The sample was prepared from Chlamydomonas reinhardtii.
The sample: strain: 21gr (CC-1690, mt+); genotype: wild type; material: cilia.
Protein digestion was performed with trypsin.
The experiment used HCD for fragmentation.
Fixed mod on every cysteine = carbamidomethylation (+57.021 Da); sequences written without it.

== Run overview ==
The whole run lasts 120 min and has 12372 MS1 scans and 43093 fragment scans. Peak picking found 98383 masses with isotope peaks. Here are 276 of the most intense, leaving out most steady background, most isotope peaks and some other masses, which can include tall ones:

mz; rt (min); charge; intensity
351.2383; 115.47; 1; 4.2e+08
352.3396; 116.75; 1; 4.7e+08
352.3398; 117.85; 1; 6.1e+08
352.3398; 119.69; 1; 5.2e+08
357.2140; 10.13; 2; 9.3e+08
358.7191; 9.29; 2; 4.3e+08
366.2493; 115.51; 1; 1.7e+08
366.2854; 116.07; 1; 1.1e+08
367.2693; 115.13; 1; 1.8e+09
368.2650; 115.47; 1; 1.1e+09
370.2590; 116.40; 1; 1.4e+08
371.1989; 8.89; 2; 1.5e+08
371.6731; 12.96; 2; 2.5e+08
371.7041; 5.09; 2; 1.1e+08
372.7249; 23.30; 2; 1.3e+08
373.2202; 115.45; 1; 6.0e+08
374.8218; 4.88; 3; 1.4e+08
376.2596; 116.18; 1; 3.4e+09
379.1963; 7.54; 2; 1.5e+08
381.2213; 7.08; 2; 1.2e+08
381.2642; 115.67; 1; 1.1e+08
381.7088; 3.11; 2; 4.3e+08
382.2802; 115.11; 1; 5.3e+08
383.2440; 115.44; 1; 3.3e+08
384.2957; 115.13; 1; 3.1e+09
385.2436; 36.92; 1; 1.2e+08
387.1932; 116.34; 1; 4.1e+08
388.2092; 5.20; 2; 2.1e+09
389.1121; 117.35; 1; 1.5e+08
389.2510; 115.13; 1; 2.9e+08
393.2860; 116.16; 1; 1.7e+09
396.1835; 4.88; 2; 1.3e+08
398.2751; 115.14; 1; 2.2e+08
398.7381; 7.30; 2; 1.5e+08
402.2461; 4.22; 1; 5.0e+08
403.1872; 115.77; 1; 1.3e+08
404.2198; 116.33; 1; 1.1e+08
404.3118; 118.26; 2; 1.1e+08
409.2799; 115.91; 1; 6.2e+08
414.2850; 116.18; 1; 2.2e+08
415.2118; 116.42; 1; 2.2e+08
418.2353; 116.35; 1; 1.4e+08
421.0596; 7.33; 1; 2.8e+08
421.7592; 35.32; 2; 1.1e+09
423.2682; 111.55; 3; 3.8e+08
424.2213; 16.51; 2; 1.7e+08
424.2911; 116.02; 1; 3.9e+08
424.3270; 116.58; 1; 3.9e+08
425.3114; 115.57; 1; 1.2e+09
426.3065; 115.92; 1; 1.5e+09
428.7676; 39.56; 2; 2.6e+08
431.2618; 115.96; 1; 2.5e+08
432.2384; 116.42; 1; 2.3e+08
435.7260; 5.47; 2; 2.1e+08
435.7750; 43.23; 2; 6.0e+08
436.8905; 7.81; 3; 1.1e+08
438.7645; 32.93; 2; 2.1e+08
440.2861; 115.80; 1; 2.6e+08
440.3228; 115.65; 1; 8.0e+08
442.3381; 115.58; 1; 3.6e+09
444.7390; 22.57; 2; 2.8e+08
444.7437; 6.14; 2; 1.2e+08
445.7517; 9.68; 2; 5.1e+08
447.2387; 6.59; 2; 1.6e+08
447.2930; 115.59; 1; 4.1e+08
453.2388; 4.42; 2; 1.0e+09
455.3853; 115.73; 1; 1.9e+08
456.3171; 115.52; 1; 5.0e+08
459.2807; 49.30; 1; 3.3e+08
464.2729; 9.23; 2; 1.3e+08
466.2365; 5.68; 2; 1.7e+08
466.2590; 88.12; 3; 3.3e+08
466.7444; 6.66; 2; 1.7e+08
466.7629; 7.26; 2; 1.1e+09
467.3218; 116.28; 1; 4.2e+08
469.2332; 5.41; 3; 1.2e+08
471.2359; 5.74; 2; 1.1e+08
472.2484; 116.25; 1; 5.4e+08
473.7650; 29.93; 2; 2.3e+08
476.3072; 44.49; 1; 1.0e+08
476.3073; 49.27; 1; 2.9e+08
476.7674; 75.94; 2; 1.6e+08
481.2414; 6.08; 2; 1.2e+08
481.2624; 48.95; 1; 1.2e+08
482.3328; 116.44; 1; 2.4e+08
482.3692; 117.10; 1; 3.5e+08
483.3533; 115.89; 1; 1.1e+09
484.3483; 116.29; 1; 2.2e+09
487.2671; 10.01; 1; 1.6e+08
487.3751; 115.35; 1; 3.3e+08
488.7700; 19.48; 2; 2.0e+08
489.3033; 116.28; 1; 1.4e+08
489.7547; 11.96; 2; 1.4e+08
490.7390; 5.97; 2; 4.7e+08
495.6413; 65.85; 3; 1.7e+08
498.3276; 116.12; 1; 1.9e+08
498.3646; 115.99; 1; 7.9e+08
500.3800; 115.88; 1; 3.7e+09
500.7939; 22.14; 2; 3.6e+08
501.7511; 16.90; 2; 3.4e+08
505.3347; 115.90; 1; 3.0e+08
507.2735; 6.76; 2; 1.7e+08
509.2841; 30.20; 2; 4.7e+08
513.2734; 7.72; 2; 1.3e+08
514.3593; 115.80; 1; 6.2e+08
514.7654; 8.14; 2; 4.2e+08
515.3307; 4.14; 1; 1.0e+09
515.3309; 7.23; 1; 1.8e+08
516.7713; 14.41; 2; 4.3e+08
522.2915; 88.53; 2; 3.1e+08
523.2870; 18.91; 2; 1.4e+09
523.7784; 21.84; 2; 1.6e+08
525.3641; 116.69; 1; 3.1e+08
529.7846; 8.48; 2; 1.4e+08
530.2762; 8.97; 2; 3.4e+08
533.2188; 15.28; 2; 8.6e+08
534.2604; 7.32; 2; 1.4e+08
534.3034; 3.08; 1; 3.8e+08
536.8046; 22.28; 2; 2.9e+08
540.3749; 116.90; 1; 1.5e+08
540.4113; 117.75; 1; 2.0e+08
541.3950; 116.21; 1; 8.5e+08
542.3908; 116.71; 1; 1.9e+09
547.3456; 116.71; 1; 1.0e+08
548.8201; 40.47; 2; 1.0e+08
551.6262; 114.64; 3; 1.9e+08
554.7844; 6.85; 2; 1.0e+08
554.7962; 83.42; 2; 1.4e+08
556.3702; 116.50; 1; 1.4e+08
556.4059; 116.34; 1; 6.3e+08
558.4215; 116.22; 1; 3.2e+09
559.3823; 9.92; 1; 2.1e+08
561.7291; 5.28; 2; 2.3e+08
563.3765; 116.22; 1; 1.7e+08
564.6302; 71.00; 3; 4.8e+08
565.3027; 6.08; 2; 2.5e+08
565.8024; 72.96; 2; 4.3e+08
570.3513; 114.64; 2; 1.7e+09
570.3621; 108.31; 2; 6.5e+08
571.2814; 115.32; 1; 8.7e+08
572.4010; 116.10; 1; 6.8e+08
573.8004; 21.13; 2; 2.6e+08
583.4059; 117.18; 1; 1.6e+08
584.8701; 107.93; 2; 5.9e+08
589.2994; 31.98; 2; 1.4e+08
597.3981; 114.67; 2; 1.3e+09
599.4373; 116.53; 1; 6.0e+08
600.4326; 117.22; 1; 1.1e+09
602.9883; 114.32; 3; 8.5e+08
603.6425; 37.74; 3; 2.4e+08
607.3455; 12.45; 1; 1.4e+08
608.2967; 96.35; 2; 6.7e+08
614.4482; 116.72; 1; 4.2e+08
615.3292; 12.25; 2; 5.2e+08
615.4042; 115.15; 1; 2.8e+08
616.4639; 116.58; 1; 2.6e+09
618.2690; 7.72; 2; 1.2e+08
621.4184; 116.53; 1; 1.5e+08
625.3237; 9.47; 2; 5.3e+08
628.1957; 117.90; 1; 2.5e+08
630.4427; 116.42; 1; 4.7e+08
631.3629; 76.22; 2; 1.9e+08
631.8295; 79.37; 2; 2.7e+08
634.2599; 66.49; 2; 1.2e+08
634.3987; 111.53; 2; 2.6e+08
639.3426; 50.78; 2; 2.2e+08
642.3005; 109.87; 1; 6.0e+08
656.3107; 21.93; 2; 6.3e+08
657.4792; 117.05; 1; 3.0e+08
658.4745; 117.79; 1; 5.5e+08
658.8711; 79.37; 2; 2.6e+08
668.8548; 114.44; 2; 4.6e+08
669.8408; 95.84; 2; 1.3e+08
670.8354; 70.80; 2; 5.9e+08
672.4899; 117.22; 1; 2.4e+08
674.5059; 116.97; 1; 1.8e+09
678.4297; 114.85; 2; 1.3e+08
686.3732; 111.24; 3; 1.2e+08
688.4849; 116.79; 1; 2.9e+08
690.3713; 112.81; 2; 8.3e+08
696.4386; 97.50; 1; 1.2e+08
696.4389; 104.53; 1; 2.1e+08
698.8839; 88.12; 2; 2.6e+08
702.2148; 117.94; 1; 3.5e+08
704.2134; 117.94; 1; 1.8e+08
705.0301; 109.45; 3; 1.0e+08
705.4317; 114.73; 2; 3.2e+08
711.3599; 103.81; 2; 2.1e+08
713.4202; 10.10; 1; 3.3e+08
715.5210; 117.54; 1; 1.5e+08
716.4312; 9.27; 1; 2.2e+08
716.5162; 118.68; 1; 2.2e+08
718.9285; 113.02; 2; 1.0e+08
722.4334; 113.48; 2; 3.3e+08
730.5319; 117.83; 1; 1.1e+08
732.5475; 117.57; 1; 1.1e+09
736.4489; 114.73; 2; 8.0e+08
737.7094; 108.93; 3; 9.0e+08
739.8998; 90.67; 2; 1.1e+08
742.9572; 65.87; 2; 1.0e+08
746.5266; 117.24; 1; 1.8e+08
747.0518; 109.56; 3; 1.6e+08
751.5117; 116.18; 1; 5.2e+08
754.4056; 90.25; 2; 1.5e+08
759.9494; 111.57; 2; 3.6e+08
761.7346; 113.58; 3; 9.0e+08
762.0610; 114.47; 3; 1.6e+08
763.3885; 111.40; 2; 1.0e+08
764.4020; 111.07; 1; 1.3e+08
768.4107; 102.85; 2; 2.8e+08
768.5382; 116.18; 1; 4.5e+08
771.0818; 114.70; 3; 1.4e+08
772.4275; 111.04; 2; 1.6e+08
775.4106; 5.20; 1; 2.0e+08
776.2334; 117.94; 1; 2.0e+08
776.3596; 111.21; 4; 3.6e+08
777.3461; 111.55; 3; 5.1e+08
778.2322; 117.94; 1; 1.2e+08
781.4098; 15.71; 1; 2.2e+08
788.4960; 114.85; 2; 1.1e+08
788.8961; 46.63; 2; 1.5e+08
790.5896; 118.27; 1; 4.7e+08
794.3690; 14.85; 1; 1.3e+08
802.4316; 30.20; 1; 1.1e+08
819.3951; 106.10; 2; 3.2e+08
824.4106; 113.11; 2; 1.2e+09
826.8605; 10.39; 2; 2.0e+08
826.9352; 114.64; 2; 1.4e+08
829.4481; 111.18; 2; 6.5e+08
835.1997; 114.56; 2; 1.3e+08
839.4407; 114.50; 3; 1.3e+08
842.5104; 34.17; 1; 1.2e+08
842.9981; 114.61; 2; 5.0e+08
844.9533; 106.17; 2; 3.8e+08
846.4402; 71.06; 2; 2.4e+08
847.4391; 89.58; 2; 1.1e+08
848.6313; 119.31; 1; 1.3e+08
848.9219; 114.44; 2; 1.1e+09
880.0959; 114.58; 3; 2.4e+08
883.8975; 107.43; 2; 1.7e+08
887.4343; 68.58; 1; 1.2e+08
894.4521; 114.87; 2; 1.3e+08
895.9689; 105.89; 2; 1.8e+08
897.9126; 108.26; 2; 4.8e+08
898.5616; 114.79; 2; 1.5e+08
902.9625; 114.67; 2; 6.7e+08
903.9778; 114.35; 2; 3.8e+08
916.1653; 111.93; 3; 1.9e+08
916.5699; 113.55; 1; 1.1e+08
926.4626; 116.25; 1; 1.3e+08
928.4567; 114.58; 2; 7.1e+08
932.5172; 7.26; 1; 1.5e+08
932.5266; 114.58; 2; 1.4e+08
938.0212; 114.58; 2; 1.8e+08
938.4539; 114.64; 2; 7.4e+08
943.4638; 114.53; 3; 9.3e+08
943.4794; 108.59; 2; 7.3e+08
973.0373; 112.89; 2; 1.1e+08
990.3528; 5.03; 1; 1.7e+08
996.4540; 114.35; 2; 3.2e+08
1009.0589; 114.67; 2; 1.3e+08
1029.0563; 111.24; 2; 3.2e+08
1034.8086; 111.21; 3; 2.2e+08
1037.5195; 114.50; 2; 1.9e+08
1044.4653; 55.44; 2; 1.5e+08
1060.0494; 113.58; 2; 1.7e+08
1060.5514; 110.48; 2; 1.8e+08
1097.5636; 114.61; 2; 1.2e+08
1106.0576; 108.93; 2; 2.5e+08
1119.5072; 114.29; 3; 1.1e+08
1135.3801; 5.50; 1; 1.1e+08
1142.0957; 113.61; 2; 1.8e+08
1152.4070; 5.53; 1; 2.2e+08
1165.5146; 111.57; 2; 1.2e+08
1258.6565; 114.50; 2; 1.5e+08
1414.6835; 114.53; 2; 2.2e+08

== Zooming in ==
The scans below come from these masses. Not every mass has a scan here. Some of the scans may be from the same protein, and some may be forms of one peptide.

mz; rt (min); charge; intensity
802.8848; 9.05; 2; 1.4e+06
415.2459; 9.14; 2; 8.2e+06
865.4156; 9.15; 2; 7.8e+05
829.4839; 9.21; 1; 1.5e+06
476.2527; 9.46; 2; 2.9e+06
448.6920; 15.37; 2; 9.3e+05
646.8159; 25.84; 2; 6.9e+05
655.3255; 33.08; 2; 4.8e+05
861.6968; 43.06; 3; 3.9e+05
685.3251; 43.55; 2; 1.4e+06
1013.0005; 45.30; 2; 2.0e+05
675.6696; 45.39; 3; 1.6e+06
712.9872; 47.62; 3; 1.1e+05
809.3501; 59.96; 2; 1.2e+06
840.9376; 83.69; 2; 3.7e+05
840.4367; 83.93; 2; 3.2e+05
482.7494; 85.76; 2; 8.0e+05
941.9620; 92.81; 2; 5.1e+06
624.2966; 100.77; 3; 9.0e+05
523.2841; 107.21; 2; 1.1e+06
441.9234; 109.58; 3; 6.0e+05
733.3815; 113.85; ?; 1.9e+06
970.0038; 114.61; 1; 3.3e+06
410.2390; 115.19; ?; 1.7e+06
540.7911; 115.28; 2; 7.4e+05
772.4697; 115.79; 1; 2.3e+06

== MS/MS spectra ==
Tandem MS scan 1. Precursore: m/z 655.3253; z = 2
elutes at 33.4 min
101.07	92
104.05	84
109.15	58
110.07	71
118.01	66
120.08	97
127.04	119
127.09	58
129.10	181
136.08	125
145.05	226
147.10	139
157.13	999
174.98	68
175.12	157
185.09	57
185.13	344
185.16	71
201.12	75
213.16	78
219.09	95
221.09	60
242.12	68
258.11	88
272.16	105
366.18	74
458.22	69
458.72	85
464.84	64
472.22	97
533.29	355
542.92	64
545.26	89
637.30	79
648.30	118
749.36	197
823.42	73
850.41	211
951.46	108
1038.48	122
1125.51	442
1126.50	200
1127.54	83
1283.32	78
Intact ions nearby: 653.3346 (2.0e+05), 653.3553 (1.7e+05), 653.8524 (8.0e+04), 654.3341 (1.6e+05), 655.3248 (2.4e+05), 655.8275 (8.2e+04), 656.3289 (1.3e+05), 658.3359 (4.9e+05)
Proposed sequence: AISSTTTDGGLMR
ID confidence: 0.99
Ions assigned: 104.05 imm. M, 157.13 a2, 175.12 y1, 185.13 b2, 201.12 internal-IS, 272.16 b3, 366.18 y7-H2O++, 533.29 y5, 648.30 y6, 749.36 y7, 850.41 y8, 951.46 y9, 1038.48 y10, 1125.51 y11

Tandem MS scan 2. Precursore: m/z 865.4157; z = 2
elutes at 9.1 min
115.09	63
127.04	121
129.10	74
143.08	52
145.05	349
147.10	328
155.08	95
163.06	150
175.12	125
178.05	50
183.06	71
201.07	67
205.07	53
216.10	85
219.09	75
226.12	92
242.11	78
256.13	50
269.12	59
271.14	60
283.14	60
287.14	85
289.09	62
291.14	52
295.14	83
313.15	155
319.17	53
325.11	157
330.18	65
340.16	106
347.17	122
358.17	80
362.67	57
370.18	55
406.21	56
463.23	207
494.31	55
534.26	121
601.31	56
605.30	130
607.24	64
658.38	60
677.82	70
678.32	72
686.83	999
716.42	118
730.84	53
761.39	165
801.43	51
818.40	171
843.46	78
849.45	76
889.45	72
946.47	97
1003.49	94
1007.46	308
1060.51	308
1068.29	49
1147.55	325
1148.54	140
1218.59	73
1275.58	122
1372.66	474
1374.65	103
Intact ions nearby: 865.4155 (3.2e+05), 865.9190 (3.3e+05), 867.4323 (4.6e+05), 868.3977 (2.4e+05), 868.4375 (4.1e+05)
Proposed sequence: AAAGSPGASGGGAGGVAAGSSGR
ID confidence: 0.99
Ions assigned: 115.09 a2, 143.08 b2, 155.08 internal-PG, 175.12 y1, 216.10 internal-AGS, 226.12 internal-PGA, 242.11 internal-GSP, 271.14 b4, 287.14 internal-AAGS, 313.15 internal-AGSP, 319.17 y3, 330.18 a5, 340.16 b5-H2O, 358.17 b5, 406.21 y4, 463.23 y5, 534.26 y6, 605.30 y7, 677.82 y18-H2O++, 678.32 y18-NH3++, 686.83 y18++, 761.39 y9, 818.40 y10, 889.45 y11, 946.47 y12, 1003.49 y13, 1060.51 y14, 1147.55 y15, 1218.59 y16, 1275.58 y17, 1372.66 y18

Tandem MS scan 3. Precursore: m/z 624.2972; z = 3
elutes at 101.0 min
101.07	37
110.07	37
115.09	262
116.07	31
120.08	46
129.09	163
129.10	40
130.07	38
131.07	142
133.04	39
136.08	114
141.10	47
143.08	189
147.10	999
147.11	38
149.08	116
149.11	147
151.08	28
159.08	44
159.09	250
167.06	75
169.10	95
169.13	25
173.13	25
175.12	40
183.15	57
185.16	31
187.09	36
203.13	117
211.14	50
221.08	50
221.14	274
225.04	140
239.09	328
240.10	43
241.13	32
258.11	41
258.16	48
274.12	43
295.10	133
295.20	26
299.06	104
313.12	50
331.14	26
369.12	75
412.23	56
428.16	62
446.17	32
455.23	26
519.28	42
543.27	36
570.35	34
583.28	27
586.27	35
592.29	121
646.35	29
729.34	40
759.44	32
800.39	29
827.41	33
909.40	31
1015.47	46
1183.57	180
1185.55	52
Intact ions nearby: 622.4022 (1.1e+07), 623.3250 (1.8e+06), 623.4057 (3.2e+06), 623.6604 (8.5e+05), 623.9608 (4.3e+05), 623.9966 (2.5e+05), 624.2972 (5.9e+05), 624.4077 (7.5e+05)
Proposed sequence: AADGSWVPATNAWMHQK selected as M+1
ID confidence: 0.99
Ions assigned: 101.07 imm. Q, 110.07 imm. H, 115.09 a2, 129.10 y1-H2O, 143.08 b2, 147.11 y1, 159.09 imm. W, 240.10 b3-H2O, 258.11 b3, 331.14 internal-GSW, 412.23 y3, 446.17 internal-DGSW, 455.23 internal-PATNA, 543.27 y4, 583.28 y10-H2O++, 592.29 y10++, 729.34 y5, 800.39 y6, 1015.47 y8, 1183.57 y10

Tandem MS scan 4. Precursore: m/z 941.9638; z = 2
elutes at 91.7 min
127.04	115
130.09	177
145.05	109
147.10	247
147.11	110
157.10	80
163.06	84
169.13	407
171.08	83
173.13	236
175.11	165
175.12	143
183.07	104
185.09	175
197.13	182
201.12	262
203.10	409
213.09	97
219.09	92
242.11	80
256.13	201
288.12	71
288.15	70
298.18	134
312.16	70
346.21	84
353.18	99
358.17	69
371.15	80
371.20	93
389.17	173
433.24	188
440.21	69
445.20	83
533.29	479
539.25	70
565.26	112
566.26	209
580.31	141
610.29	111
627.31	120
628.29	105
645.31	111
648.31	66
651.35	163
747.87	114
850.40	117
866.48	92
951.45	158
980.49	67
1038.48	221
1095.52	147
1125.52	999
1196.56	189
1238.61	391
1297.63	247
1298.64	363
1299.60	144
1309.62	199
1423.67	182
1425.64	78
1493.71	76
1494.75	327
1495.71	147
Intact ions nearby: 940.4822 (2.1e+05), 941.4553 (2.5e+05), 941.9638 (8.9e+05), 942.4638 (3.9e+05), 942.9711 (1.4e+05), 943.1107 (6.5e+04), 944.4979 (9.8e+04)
Compared with scan 1, the neutral mass is about 573.28 Da heavier. Recurring here: scan 1's y1, y5, y6, y8, y9, y10 and y11.
Proposed sequence: SLSTANAISSTTTDGGLMR
ID confidence: 0.99
Ions assigned: 173.13 a2, 175.12 y1, 201.12 b2, 288.15 b3, 358.17 internal-TANA, 371.20 b4-H2O, 533.29 y5, 627.31 b7-H2O, 628.29 b7-NH3, 645.31 b7, 648.31 y6, 747.87 y15++, 850.40 y8, 951.45 y9, 1038.48 y10, 1125.52 y11, 1238.61 y12, 1309.62 y13, 1423.67 y14, 1494.75 y15
Further peaks fit a co-eluting peptide: TTADPVTTDDTIAFSAGAK [z=2] - 147.11 y1, 203.10 b2, 346.21 y4, 389.17 b4, 651.35 y7, 1095.52 y11

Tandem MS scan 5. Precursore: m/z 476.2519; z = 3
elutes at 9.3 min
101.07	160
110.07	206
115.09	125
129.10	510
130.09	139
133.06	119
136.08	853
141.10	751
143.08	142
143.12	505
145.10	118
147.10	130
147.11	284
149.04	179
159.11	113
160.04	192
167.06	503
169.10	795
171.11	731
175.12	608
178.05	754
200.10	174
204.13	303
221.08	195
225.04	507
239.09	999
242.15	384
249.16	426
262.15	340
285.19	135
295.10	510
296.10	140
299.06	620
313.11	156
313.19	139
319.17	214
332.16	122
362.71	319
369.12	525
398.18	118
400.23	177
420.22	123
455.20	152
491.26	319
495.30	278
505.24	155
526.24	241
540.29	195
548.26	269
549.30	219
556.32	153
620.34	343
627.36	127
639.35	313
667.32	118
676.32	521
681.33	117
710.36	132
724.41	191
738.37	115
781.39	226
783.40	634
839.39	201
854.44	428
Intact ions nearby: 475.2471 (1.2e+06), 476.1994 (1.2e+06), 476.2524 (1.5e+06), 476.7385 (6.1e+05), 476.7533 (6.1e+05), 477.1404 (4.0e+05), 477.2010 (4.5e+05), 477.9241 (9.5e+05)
Proposed sequence: ARPAVPASTAADGSR
ID confidence: 0.65
Ions assigned: 175.12 y1, 262.15 y2, 319.17 y3, 495.30 b5, 505.24 y5

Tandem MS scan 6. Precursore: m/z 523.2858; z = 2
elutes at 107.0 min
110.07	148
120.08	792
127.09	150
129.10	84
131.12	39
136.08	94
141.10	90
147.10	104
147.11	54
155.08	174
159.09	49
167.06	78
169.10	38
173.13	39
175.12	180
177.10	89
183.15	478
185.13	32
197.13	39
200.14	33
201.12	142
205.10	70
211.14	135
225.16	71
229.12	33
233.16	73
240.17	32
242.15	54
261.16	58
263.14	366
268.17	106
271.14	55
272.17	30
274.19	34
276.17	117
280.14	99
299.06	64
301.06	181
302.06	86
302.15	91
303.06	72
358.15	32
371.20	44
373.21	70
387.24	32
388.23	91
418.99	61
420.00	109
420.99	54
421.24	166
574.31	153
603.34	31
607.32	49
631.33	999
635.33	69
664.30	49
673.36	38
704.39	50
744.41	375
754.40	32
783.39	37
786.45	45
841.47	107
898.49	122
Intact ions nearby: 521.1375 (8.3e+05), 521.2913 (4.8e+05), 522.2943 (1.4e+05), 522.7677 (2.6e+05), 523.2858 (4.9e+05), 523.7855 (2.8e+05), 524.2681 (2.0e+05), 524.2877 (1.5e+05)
Proposed sequence: FGPLGWNVR
ID confidence: 0.99
Ions assigned: 120.08 imm. F, 127.09 internal-GP-CO, 155.08 internal-GP, 159.09 imm. W, 175.12 y1, 177.10 a2, 183.15 internal-PL-CO, 205.10 b2, 211.14 internal-PL, 268.17 internal-GPL, 274.19 y2, 302.15 b3, 371.20 y3-NH3, 388.23 y3, 421.24 y7++, 574.31 y4, 631.33 y5, 744.41 y6, 841.47 y7, 898.49 y8

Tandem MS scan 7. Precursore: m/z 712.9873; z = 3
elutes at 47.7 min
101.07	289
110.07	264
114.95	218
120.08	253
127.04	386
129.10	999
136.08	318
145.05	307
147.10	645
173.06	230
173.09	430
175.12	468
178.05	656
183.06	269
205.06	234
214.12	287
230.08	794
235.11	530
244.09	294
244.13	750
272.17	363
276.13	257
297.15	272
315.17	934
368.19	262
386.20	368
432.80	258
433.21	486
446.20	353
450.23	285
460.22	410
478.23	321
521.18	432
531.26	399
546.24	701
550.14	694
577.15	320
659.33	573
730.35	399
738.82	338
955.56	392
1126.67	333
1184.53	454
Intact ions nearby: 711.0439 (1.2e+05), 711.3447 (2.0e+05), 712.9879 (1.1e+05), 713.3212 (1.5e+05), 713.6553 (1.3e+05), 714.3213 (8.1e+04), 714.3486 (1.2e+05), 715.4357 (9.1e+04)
Proposed sequence: no peptide assigned

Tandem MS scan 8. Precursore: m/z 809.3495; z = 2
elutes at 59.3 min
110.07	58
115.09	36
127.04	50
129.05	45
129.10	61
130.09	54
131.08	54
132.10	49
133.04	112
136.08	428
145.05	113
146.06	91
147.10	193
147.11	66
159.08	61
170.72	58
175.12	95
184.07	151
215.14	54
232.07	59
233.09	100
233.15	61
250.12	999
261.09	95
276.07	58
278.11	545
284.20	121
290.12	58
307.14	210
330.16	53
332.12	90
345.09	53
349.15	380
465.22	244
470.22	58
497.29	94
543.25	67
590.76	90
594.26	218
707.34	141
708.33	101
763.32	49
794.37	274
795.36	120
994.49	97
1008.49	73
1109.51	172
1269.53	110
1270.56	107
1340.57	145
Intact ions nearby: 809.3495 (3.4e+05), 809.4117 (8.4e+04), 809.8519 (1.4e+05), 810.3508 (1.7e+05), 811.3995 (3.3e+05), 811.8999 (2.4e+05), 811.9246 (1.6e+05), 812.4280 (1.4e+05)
Proposed sequence: NYACDSLSIESACK
ID confidence: 0.99
Ions assigned: 129.10 y1-H2O, 130.09 y1-NH3, 131.08 internal-SA-CO, 133.04 imm. C(cam), 136.08 imm. Y, 147.11 y1, 159.08 internal-SA, 232.07 internal-AC, 250.12 a2, 261.09 b2-NH3, 276.07 internal-CD, 278.11 b2, 290.12 y2-NH3, 307.14 y2, 332.12 b3-NH3, 349.15 b3, 465.22 y4, 594.26 y5, 707.34 y6, 794.37 y7, 994.49 y9, 1109.51 y10, 1269.53 y11, 1340.57 y12

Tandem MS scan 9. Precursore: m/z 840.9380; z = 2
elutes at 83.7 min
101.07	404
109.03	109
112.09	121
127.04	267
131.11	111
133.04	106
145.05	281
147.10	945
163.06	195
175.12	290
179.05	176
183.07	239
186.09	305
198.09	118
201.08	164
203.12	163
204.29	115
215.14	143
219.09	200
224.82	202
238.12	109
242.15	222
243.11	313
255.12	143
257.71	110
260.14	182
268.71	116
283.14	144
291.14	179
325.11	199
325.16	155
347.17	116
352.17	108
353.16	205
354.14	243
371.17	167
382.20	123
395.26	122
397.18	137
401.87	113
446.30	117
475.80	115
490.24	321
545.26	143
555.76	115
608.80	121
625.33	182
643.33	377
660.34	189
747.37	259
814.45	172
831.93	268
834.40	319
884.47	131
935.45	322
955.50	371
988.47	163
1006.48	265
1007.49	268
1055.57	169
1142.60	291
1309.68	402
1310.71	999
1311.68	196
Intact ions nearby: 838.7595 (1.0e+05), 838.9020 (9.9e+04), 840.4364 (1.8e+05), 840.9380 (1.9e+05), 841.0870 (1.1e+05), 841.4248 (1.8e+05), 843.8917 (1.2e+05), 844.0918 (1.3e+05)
Proposed sequence: QGGQPASVAAAVGPQWR selected as M+1
ID confidence: 0.85
Ions assigned: 101.07 a1, 112.09 imm. R-NH3, 175.12 y1, 186.09 b2, 242.15 internal-VAA, 243.11 b3, 283.14 internal-GQP, 353.16 b4-H2O, 354.14 b4-NH3, 371.17 b4, 382.20 internal-VGPQ, 643.33 y5, 831.93 p-NH3++, 884.47 y8, 955.50 y9, 1309.68 y13

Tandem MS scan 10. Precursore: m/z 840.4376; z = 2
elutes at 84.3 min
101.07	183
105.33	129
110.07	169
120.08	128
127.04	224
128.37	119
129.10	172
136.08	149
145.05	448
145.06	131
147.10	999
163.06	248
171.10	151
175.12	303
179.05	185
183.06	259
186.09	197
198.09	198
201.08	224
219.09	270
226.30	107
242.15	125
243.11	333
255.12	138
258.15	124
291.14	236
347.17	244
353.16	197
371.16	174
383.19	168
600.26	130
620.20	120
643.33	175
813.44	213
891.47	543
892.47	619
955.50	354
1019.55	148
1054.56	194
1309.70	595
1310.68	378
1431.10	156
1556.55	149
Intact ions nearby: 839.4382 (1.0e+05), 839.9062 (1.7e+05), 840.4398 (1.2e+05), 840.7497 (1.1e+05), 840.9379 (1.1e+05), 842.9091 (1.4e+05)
Proposed sequence: QGGQPASVAAAVGPQWR
ID confidence: 0.85
Ions assigned: 101.07 a1, 175.12 y1, 186.09 b2, 242.15 internal-VAA, 243.11 b3, 353.16 b4-H2O, 371.16 b4, 643.33 y5, 813.44 y7, 955.50 y9, 1309.70 y13

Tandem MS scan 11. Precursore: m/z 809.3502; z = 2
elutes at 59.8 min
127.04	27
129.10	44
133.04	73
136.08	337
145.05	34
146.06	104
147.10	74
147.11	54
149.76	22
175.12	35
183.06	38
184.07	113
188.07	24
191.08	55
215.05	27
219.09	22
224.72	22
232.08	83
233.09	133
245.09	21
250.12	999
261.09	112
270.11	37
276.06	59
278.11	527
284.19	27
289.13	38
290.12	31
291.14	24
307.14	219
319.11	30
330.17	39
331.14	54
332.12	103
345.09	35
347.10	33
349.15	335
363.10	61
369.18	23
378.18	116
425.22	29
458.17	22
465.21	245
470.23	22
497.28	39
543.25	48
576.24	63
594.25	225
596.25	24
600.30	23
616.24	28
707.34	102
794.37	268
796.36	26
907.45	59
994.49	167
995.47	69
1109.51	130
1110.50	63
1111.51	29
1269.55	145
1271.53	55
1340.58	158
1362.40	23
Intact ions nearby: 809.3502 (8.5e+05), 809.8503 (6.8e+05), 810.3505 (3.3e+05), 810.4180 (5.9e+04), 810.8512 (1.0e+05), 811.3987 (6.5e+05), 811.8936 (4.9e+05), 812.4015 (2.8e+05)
The same precursor as scan 8. Recurring here: scan 8's y4, y5, y6, y7, y9, y10, y11 and y12.
Proposed sequence: NYACDSLSIESACK
ID confidence: 0.99
Ions assigned: 129.10 y1-H2O, 133.04 imm. C(cam), 136.08 imm. Y, 147.11 y1, 232.08 internal-AC, 250.12 a2, 261.09 b2-NH3, 276.06 internal-CD, 278.11 b2, 289.13 y2-H2O, 290.12 y2-NH3, 307.14 y2, 319.11 internal-SAC, 330.17 internal-SIE, 331.14 b3-H2O, 332.12 b3-NH3, 345.09 internal-CDS-H2O, 347.10 internal-ACD, 349.15 b3, 363.10 internal-CDS, 378.18 y3, 465.21 y4, 576.24 y5-H2O, 594.25 y5, 707.34 y6, 794.37 y7, 907.45 y8, 994.49 y9, 1109.51 y10, 1269.55 y11, 1340.58 y12

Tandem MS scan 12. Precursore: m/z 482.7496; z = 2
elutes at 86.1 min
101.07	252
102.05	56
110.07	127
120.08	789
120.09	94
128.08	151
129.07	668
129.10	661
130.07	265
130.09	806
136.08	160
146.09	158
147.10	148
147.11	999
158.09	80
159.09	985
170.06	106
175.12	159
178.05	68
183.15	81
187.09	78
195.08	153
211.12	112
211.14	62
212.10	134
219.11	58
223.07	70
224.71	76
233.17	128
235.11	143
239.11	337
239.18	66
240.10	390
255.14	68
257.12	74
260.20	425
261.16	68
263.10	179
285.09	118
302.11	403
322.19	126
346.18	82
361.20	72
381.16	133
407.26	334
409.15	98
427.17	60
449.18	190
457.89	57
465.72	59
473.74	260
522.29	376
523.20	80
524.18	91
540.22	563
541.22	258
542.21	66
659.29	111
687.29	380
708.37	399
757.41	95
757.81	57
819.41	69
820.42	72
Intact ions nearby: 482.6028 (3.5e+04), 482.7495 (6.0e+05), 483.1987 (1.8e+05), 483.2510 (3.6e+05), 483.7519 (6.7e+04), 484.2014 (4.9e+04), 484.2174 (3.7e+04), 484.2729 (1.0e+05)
Proposed sequence: QQWDFLK
ID confidence: 0.99
Ions assigned: 101.07 a1, 120.08 imm. F, 129.10 y1-H2O, 130.09 y1-NH3, 147.11 y1, 159.09 imm. W, 233.17 internal-FL-CO, 235.11 internal-DF-CO, 239.11 b2-H2O, 240.10 b2-NH3, 257.12 b2, 260.20 y2, 261.16 internal-FL, 263.10 internal-DF, 302.11 internal-WD, 346.18 y5-NH3++, 407.26 y3, 449.18 internal-WDF, 473.74 p-H2O++, 522.29 y4, 540.22 b4-H2O, 687.29 b5-H2O, 708.37 y5, 819.41 y6-NH3, 820.42 y6-NH3 M+1

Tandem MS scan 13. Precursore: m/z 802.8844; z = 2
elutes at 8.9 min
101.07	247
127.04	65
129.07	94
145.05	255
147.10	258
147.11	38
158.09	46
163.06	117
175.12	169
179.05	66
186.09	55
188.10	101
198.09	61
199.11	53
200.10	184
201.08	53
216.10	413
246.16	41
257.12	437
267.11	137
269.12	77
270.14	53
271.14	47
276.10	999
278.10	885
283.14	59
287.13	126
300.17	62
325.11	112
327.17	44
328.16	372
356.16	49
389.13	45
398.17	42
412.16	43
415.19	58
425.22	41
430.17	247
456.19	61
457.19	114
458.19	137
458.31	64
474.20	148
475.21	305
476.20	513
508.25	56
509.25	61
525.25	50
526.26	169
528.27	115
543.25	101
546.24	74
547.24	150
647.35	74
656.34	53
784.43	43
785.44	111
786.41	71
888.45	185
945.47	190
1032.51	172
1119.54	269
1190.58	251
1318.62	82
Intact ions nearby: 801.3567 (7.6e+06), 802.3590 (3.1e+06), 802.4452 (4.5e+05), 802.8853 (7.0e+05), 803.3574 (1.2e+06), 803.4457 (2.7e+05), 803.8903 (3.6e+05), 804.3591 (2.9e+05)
Proposed sequence: NTAQASSGPGSGSGSLAR
ID confidence: 0.99
Ions assigned: 101.07 imm. Q, 158.09 y1-NH3, 175.12 y1, 188.10 a2, 198.09 b2-H2O, 216.10 b2, 246.16 y2, 269.12 b3-H2O, 287.13 b3, 398.17 b4-NH3, 415.19 b4, 508.25 y12-NH3++, 647.35 y7, 888.45 y10, 945.47 y11, 1032.51 y12, 1119.54 y13, 1190.58 y14, 1318.62 y15

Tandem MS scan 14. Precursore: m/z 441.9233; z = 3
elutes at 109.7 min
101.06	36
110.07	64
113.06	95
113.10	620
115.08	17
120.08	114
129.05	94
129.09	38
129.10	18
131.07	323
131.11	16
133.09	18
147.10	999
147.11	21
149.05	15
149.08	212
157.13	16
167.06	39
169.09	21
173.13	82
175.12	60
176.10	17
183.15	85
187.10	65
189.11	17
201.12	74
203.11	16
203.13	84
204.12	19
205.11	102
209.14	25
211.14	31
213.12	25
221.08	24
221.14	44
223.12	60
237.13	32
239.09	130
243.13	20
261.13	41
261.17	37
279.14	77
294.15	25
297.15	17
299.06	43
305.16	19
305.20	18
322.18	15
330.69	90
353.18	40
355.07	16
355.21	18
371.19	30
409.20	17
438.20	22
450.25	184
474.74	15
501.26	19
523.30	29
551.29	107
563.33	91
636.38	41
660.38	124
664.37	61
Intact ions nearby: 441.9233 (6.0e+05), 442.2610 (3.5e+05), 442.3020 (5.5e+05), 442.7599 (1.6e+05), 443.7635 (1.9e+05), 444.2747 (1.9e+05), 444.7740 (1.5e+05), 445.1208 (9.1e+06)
Proposed sequence: HVGISGLPLGAFR
ID confidence: 0.99
Ions assigned: 110.07 imm. H, 120.08 imm. F, 175.12 y1, 209.14 a2, 237.13 b2, 294.15 b3, 305.16 y2-NH3, 322.18 y2, 330.69 y6++, 450.25 y4, 523.30 a6, 551.29 b6, 563.33 y5, 660.38 y6, 664.37 b7

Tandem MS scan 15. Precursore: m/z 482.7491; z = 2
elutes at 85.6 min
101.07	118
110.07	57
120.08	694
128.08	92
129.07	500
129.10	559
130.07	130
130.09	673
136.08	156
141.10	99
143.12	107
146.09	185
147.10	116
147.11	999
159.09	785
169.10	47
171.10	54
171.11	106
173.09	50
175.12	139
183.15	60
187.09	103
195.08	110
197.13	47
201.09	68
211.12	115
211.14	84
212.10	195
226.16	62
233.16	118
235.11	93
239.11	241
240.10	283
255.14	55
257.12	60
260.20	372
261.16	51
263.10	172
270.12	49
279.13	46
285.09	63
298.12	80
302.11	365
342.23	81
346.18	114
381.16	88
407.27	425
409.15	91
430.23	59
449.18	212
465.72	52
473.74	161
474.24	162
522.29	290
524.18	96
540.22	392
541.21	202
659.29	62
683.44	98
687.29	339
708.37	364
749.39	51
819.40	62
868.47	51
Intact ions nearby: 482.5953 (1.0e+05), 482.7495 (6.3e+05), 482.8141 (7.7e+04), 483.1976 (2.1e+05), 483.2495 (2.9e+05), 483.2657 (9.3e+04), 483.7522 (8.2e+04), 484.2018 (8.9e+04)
The same precursor as scan 12. Recurring here: that scan's b2, y1, y2, y3, y4 and y5.
Proposed sequence: QQWDFLK
ID confidence: 0.99
Ions assigned: 101.07 a1, 120.08 imm. F, 129.10 y1-H2O, 130.09 y1-NH3, 147.11 y1, 159.09 imm. W, 233.16 internal-FL-CO, 235.11 internal-DF-CO, 239.11 b2-H2O, 240.10 b2-NH3, 257.12 b2, 260.20 y2, 261.16 internal-FL, 263.10 internal-DF, 302.11 internal-WD, 346.18 y5-NH3++, 407.27 y3, 449.18 internal-WDF, 473.74 p-H2O++, 474.24 p-H2O++ M+1, 522.29 y4, 540.22 b4-H2O, 687.29 b5-H2O, 708.37 y5, 819.40 y6-NH3

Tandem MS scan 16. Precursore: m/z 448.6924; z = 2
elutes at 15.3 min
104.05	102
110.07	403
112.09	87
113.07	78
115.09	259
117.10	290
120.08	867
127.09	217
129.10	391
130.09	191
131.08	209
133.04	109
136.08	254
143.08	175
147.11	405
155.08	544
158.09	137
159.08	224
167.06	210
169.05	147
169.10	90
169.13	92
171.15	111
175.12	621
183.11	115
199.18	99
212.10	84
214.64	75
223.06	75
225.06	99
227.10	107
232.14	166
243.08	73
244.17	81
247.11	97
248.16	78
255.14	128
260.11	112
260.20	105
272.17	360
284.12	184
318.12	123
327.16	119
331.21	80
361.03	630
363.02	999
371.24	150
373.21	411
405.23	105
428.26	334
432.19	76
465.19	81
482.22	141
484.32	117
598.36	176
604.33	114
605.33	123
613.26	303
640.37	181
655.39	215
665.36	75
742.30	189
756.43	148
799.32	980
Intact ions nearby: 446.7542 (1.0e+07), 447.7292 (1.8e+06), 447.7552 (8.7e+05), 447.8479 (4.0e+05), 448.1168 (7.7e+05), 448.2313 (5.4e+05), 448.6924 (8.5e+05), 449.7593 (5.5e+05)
Proposed sequence: PGEMFCR
ID confidence: 0.98
Ions assigned: 104.05 imm. M, 112.09 imm. R-NH3, 120.08 imm. F, 127.09 a2, 133.04 imm. C(cam), 155.08 b2, 158.09 y1-NH3, 175.12 y1, 284.12 b3, 318.12 y2-NH3, 465.19 y3-NH3, 482.22 y3, 613.26 y4, 742.30 y5, 799.32 y6

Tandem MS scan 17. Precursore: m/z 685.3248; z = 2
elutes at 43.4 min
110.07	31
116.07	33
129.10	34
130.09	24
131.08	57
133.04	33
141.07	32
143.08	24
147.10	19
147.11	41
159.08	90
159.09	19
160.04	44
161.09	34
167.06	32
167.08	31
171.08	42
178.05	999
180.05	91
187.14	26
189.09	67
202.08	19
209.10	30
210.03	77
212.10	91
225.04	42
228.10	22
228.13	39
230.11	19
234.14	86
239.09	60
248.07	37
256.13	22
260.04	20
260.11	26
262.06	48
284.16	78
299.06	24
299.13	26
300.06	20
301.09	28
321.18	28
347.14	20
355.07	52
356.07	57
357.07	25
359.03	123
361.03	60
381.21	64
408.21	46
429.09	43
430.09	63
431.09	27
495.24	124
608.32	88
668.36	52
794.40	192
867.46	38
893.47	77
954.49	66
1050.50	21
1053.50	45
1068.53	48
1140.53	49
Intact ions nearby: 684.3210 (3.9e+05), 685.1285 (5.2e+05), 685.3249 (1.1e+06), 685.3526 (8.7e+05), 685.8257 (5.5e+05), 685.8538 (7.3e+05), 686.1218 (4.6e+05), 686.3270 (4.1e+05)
Proposed sequence: ASASCVWLSSSSK
ID confidence: 0.99
Ions assigned: 129.10 y1-H2O, 130.09 y1-NH3, 131.08 a2, 133.04 imm. C(cam), 141.07 b2-H2O, 147.11 y1, 159.08 b2, 159.09 imm. W, 212.10 b3-H2O, 230.11 b3, 234.14 y2, 299.13 b4-H2O, 321.18 y3, 347.14 internal-SCV, 408.21 y4, 495.24 y5, 608.32 y6, 794.40 y7, 893.47 y8, 1053.50 y9, 1140.53 y10
Further peaks fit a co-eluting peptide: STLNSAQSTVFSK [z=2] - 189.09 b2, 381.21 y3, 668.36 y6, 867.46 y8, 954.49 y9, 1068.53 y10

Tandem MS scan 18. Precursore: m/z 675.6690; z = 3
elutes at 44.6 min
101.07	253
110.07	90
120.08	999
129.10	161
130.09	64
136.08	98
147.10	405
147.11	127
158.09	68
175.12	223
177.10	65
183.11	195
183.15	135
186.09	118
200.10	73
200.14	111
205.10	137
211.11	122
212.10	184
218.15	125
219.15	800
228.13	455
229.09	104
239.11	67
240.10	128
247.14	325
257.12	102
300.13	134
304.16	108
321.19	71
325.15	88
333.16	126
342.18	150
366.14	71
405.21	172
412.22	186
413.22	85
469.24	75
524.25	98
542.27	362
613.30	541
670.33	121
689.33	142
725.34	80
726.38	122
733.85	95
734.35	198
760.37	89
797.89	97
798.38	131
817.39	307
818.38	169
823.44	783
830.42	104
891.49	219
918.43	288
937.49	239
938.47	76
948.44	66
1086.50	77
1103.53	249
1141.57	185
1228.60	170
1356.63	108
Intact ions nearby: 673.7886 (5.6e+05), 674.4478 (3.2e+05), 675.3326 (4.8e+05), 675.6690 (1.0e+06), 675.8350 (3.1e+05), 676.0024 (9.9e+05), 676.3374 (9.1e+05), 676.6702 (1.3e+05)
Proposed sequence: LNNAQQQSGFNPIAHTER
ID confidence: 0.99
Ions assigned: 101.07 imm. Q, 110.07 imm. H, 120.08 imm. F, 158.09 y1-NH3, 175.12 y1, 177.10 internal-GF-CO, 186.09 internal-NA, 200.10 internal-AQ, 200.14 a2, 205.10 internal-GF, 211.11 b2-NH3, 212.10 internal-NP, 228.13 b2, 229.09 internal-NN, 239.11 internal-HT, 257.12 internal-QQ, 300.13 internal-NNA, 304.16 y2, 325.15 b3-NH3, 342.18 b3, 405.21 y3, 412.22 y7++, 413.22 b4, 469.24 y8++, 524.25 b5-NH3, 542.27 y4, 613.30 y5, 670.33 y12-NH3++, 726.38 y6, 733.85 y13-H2O++, 734.35 y13-NH3++, 797.89 y14-H2O++, 798.38 y14-NH3++, 823.44 y7, 937.49 y8, 1141.57 y10, 1228.60 y11

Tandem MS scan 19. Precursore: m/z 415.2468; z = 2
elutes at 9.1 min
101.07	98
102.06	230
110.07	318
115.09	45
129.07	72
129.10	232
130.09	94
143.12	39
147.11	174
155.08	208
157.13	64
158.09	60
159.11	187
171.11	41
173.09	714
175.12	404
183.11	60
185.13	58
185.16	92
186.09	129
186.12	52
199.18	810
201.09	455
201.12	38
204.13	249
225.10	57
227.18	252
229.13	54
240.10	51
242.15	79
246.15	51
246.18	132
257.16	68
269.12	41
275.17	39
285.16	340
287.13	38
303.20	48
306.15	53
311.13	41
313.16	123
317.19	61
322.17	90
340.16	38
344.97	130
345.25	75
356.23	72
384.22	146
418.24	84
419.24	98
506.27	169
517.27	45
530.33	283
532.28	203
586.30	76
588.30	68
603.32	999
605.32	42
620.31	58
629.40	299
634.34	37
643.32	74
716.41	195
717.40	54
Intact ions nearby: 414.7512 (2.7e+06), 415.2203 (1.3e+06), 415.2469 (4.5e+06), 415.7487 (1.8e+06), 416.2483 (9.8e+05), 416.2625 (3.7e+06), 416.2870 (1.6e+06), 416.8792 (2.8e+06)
Proposed sequence: LLANTAAR
ID confidence: 0.90
Ions assigned: 158.09 y1-NH3, 175.12 y1, 199.18 a2, 227.18 b2, 229.13 y2-NH3, 246.15 y2, 317.19 y3, 418.24 y4, 532.28 y5, 586.30 y6-NH3, 603.32 y6, 716.41 y7

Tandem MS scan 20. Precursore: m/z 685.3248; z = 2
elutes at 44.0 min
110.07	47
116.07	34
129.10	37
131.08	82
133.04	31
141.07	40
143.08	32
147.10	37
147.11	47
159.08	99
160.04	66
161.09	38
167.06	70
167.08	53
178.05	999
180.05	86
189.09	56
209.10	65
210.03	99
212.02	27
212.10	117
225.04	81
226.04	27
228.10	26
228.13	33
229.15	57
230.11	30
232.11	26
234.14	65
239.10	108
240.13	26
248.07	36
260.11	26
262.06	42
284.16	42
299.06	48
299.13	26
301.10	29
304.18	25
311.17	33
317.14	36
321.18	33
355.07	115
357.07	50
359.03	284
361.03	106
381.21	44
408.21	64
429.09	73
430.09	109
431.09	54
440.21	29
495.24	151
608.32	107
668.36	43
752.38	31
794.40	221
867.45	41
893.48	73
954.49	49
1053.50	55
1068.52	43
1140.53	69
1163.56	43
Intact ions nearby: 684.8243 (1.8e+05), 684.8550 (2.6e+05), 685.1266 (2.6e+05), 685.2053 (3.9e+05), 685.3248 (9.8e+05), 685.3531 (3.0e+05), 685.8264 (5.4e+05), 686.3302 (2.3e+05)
Same precursor as scan 17. Shared peaks include scan 17's y3, y4, y5, y6, y7, y8, y9 and y10.
Proposed sequence: ASASCVWLSSSSK
ID confidence: 0.99
Ions assigned: 129.10 y1-H2O, 131.08 a2, 133.04 imm. C(cam), 141.07 b2-H2O, 147.11 y1, 159.08 b2, 212.10 b3-H2O, 230.11 b3, 234.14 y2, 299.13 b4-H2O, 317.14 b4, 321.18 y3, 408.21 y4, 495.24 y5, 608.32 y6, 794.40 y7, 893.48 y8, 1053.50 y9, 1140.53 y10

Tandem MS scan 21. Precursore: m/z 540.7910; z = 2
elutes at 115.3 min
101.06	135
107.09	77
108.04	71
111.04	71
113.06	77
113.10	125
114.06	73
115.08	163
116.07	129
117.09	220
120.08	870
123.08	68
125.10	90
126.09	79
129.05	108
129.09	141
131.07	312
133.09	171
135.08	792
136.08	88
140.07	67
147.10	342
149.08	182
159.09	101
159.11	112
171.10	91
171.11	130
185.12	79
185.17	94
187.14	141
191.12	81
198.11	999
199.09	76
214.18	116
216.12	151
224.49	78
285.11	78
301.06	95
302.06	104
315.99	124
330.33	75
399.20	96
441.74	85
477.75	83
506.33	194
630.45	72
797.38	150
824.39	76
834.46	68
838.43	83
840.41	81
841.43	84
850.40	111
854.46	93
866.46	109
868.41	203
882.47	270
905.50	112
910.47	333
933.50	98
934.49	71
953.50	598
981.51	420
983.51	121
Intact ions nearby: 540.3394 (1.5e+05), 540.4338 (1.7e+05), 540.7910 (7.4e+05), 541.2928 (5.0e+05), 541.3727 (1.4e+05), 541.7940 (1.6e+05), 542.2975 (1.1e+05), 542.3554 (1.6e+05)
Proposed sequence: none found

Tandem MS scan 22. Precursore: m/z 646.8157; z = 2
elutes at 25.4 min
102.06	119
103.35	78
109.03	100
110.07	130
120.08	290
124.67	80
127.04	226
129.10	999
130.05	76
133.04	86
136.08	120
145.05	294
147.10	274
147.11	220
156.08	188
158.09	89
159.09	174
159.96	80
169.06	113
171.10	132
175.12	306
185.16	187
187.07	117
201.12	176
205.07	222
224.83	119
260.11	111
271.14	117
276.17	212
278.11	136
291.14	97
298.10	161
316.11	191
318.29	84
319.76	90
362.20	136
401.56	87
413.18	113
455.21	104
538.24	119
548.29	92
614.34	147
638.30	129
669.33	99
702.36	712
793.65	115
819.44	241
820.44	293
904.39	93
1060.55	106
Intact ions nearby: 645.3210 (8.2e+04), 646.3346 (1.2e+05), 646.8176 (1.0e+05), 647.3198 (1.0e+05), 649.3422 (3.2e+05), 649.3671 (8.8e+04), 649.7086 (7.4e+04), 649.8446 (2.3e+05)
Proposed sequence: EGEFKPGWNTK
ID confidence: 0.80
Ions assigned: 102.06 a1, 120.08 imm. F, 129.10 y1-H2O, 147.11 y1, 159.09 imm. W, 169.06 b2-H2O, 187.07 b2, 298.10 b3-H2O, 316.11 b3, 362.20 y3, 455.21 internal-PGWN, 548.29 y4, 638.30 p-NH3++, 702.36 y6

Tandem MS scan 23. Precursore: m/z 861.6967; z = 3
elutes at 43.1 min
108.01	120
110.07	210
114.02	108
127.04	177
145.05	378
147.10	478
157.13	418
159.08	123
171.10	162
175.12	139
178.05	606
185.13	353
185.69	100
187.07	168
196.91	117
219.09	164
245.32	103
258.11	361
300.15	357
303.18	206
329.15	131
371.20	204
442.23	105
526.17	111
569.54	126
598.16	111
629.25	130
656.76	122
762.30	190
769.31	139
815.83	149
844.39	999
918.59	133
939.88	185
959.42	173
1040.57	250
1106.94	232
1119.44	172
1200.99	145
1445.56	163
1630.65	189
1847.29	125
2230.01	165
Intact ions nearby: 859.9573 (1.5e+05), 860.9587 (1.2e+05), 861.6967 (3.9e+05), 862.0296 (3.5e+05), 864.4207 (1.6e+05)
Proposed sequence: LADAAMDQHWSTHCDPNNSEQR
ID confidence: 0.90
Ions assigned: 110.07 imm. H, 157.13 a2, 159.08 internal-AD-CO, 175.12 y1, 185.13 b2, 187.07 internal-AD, 258.11 internal-EQ, 300.15 b3, 303.18 y2, 329.15 internal-ADAA, 371.20 b4, 442.23 b5, 815.83 y13++, 844.39 y7, 939.88 y15-NH3++, 959.42 y8, 1106.94 y18++, 1119.44 y9, 1630.65 y13

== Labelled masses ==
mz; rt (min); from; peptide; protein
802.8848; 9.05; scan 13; NTAQASSGPGSGSGSLAR; Uncharacterized protein (A8IR09)
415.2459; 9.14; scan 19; LLANTAAR; Uncharacterized protein (A0A2K3CV38)
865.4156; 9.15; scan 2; AAAGSPGASGGGAGGVAAGSSGR; AAA+ ATPase domain-containing protein (A0A2K3DN16)
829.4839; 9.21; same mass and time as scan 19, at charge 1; LLANTAAR; Uncharacterized protein (A0A2K3CV38)
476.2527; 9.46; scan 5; ARPAVPASTAADGSR (uncertain); Uncharacterized protein (A8IR09), if the peptide is right
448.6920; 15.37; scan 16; PGEMFCR; AAA+ ATPase domain-containing protein (A0A2K3DN16)
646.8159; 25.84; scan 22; EGEFKPGWNTK (uncertain); Uncharacterized protein (A8J870), if the peptide is right
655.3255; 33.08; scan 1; AISSTTTDGGLMR; Uncharacterized protein (A0A2K3CV38)
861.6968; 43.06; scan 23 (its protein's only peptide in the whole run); LADAAMDQHWSTHCDPNNSEQR; glutathione transferase (A0A2K3CRT9) (rests on one peptide)
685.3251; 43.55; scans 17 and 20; ASASCVWLSSSSK; Uncharacterized protein (A0A2K3CV38)
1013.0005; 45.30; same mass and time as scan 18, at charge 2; LNNAQQQSGFNPIAHTER; Uncharacterized protein (A8J870)
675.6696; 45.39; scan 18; LNNAQQQSGFNPIAHTER; Uncharacterized protein (A8J870)
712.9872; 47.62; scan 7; unlabelled; -
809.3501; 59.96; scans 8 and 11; NYACDSLSIESACK; Uncharacterized protein (A0A2K3CV38)
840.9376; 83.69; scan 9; QGGQPASVAAAVGPQWR selected as M+1; AAA+ ATPase domain-containing protein (A0A2K3DN16)
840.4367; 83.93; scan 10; QGGQPASVAAAVGPQWR; AAA+ ATPase domain-containing protein (A0A2K3DN16)
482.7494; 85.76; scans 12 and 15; QQWDFLK; Uncharacterized protein (A8J870)
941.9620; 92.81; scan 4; SLSTANAISSTTTDGGLMR; Uncharacterized protein (A0A2K3CV38)
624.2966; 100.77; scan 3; AADGSWVPATNAWMHQK selected as M+1; Uncharacterized protein (A8J870)
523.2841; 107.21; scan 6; FGPLGWNVR; AAA+ ATPase domain-containing protein (A0A2K3DN16)
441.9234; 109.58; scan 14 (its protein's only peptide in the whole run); HVGISGLPLGAFR; NADP-dependent oxidoreductase domain-containing protein (A0A2K3CYM5) (rests on one peptide)
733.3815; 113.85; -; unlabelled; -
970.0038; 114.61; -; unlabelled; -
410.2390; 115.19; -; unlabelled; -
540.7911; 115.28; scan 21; unlabelled; -
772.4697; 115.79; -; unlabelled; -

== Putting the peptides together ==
- Scans 1, 4, 8, 11, 17, 19 and 20: 5 peptides of Uncharacterized protein (CHLRE_16g680250v5, A0A2K3CV38). These scans cover residues 79-113 and 213-231 of its 391 residues.
- Scans 2, 6, 9, 10 and 16: 4 peptides of AAA+ ATPase domain-containing protein (CHLRE_06g265950v5, A0A2K3DN16). These scans cover residues 4661-4677, 4696-4704, 5294-5316 and 5361-5367 of its 5593 residues.
- Scans 3, 12, 15 and 18: 3 peptides of Uncharacterized protein (CHLRE_05g239200v5, A8J870). These scans cover residues 7-13 and 76-110 of its 168 residues. Scan 22 may belong here too.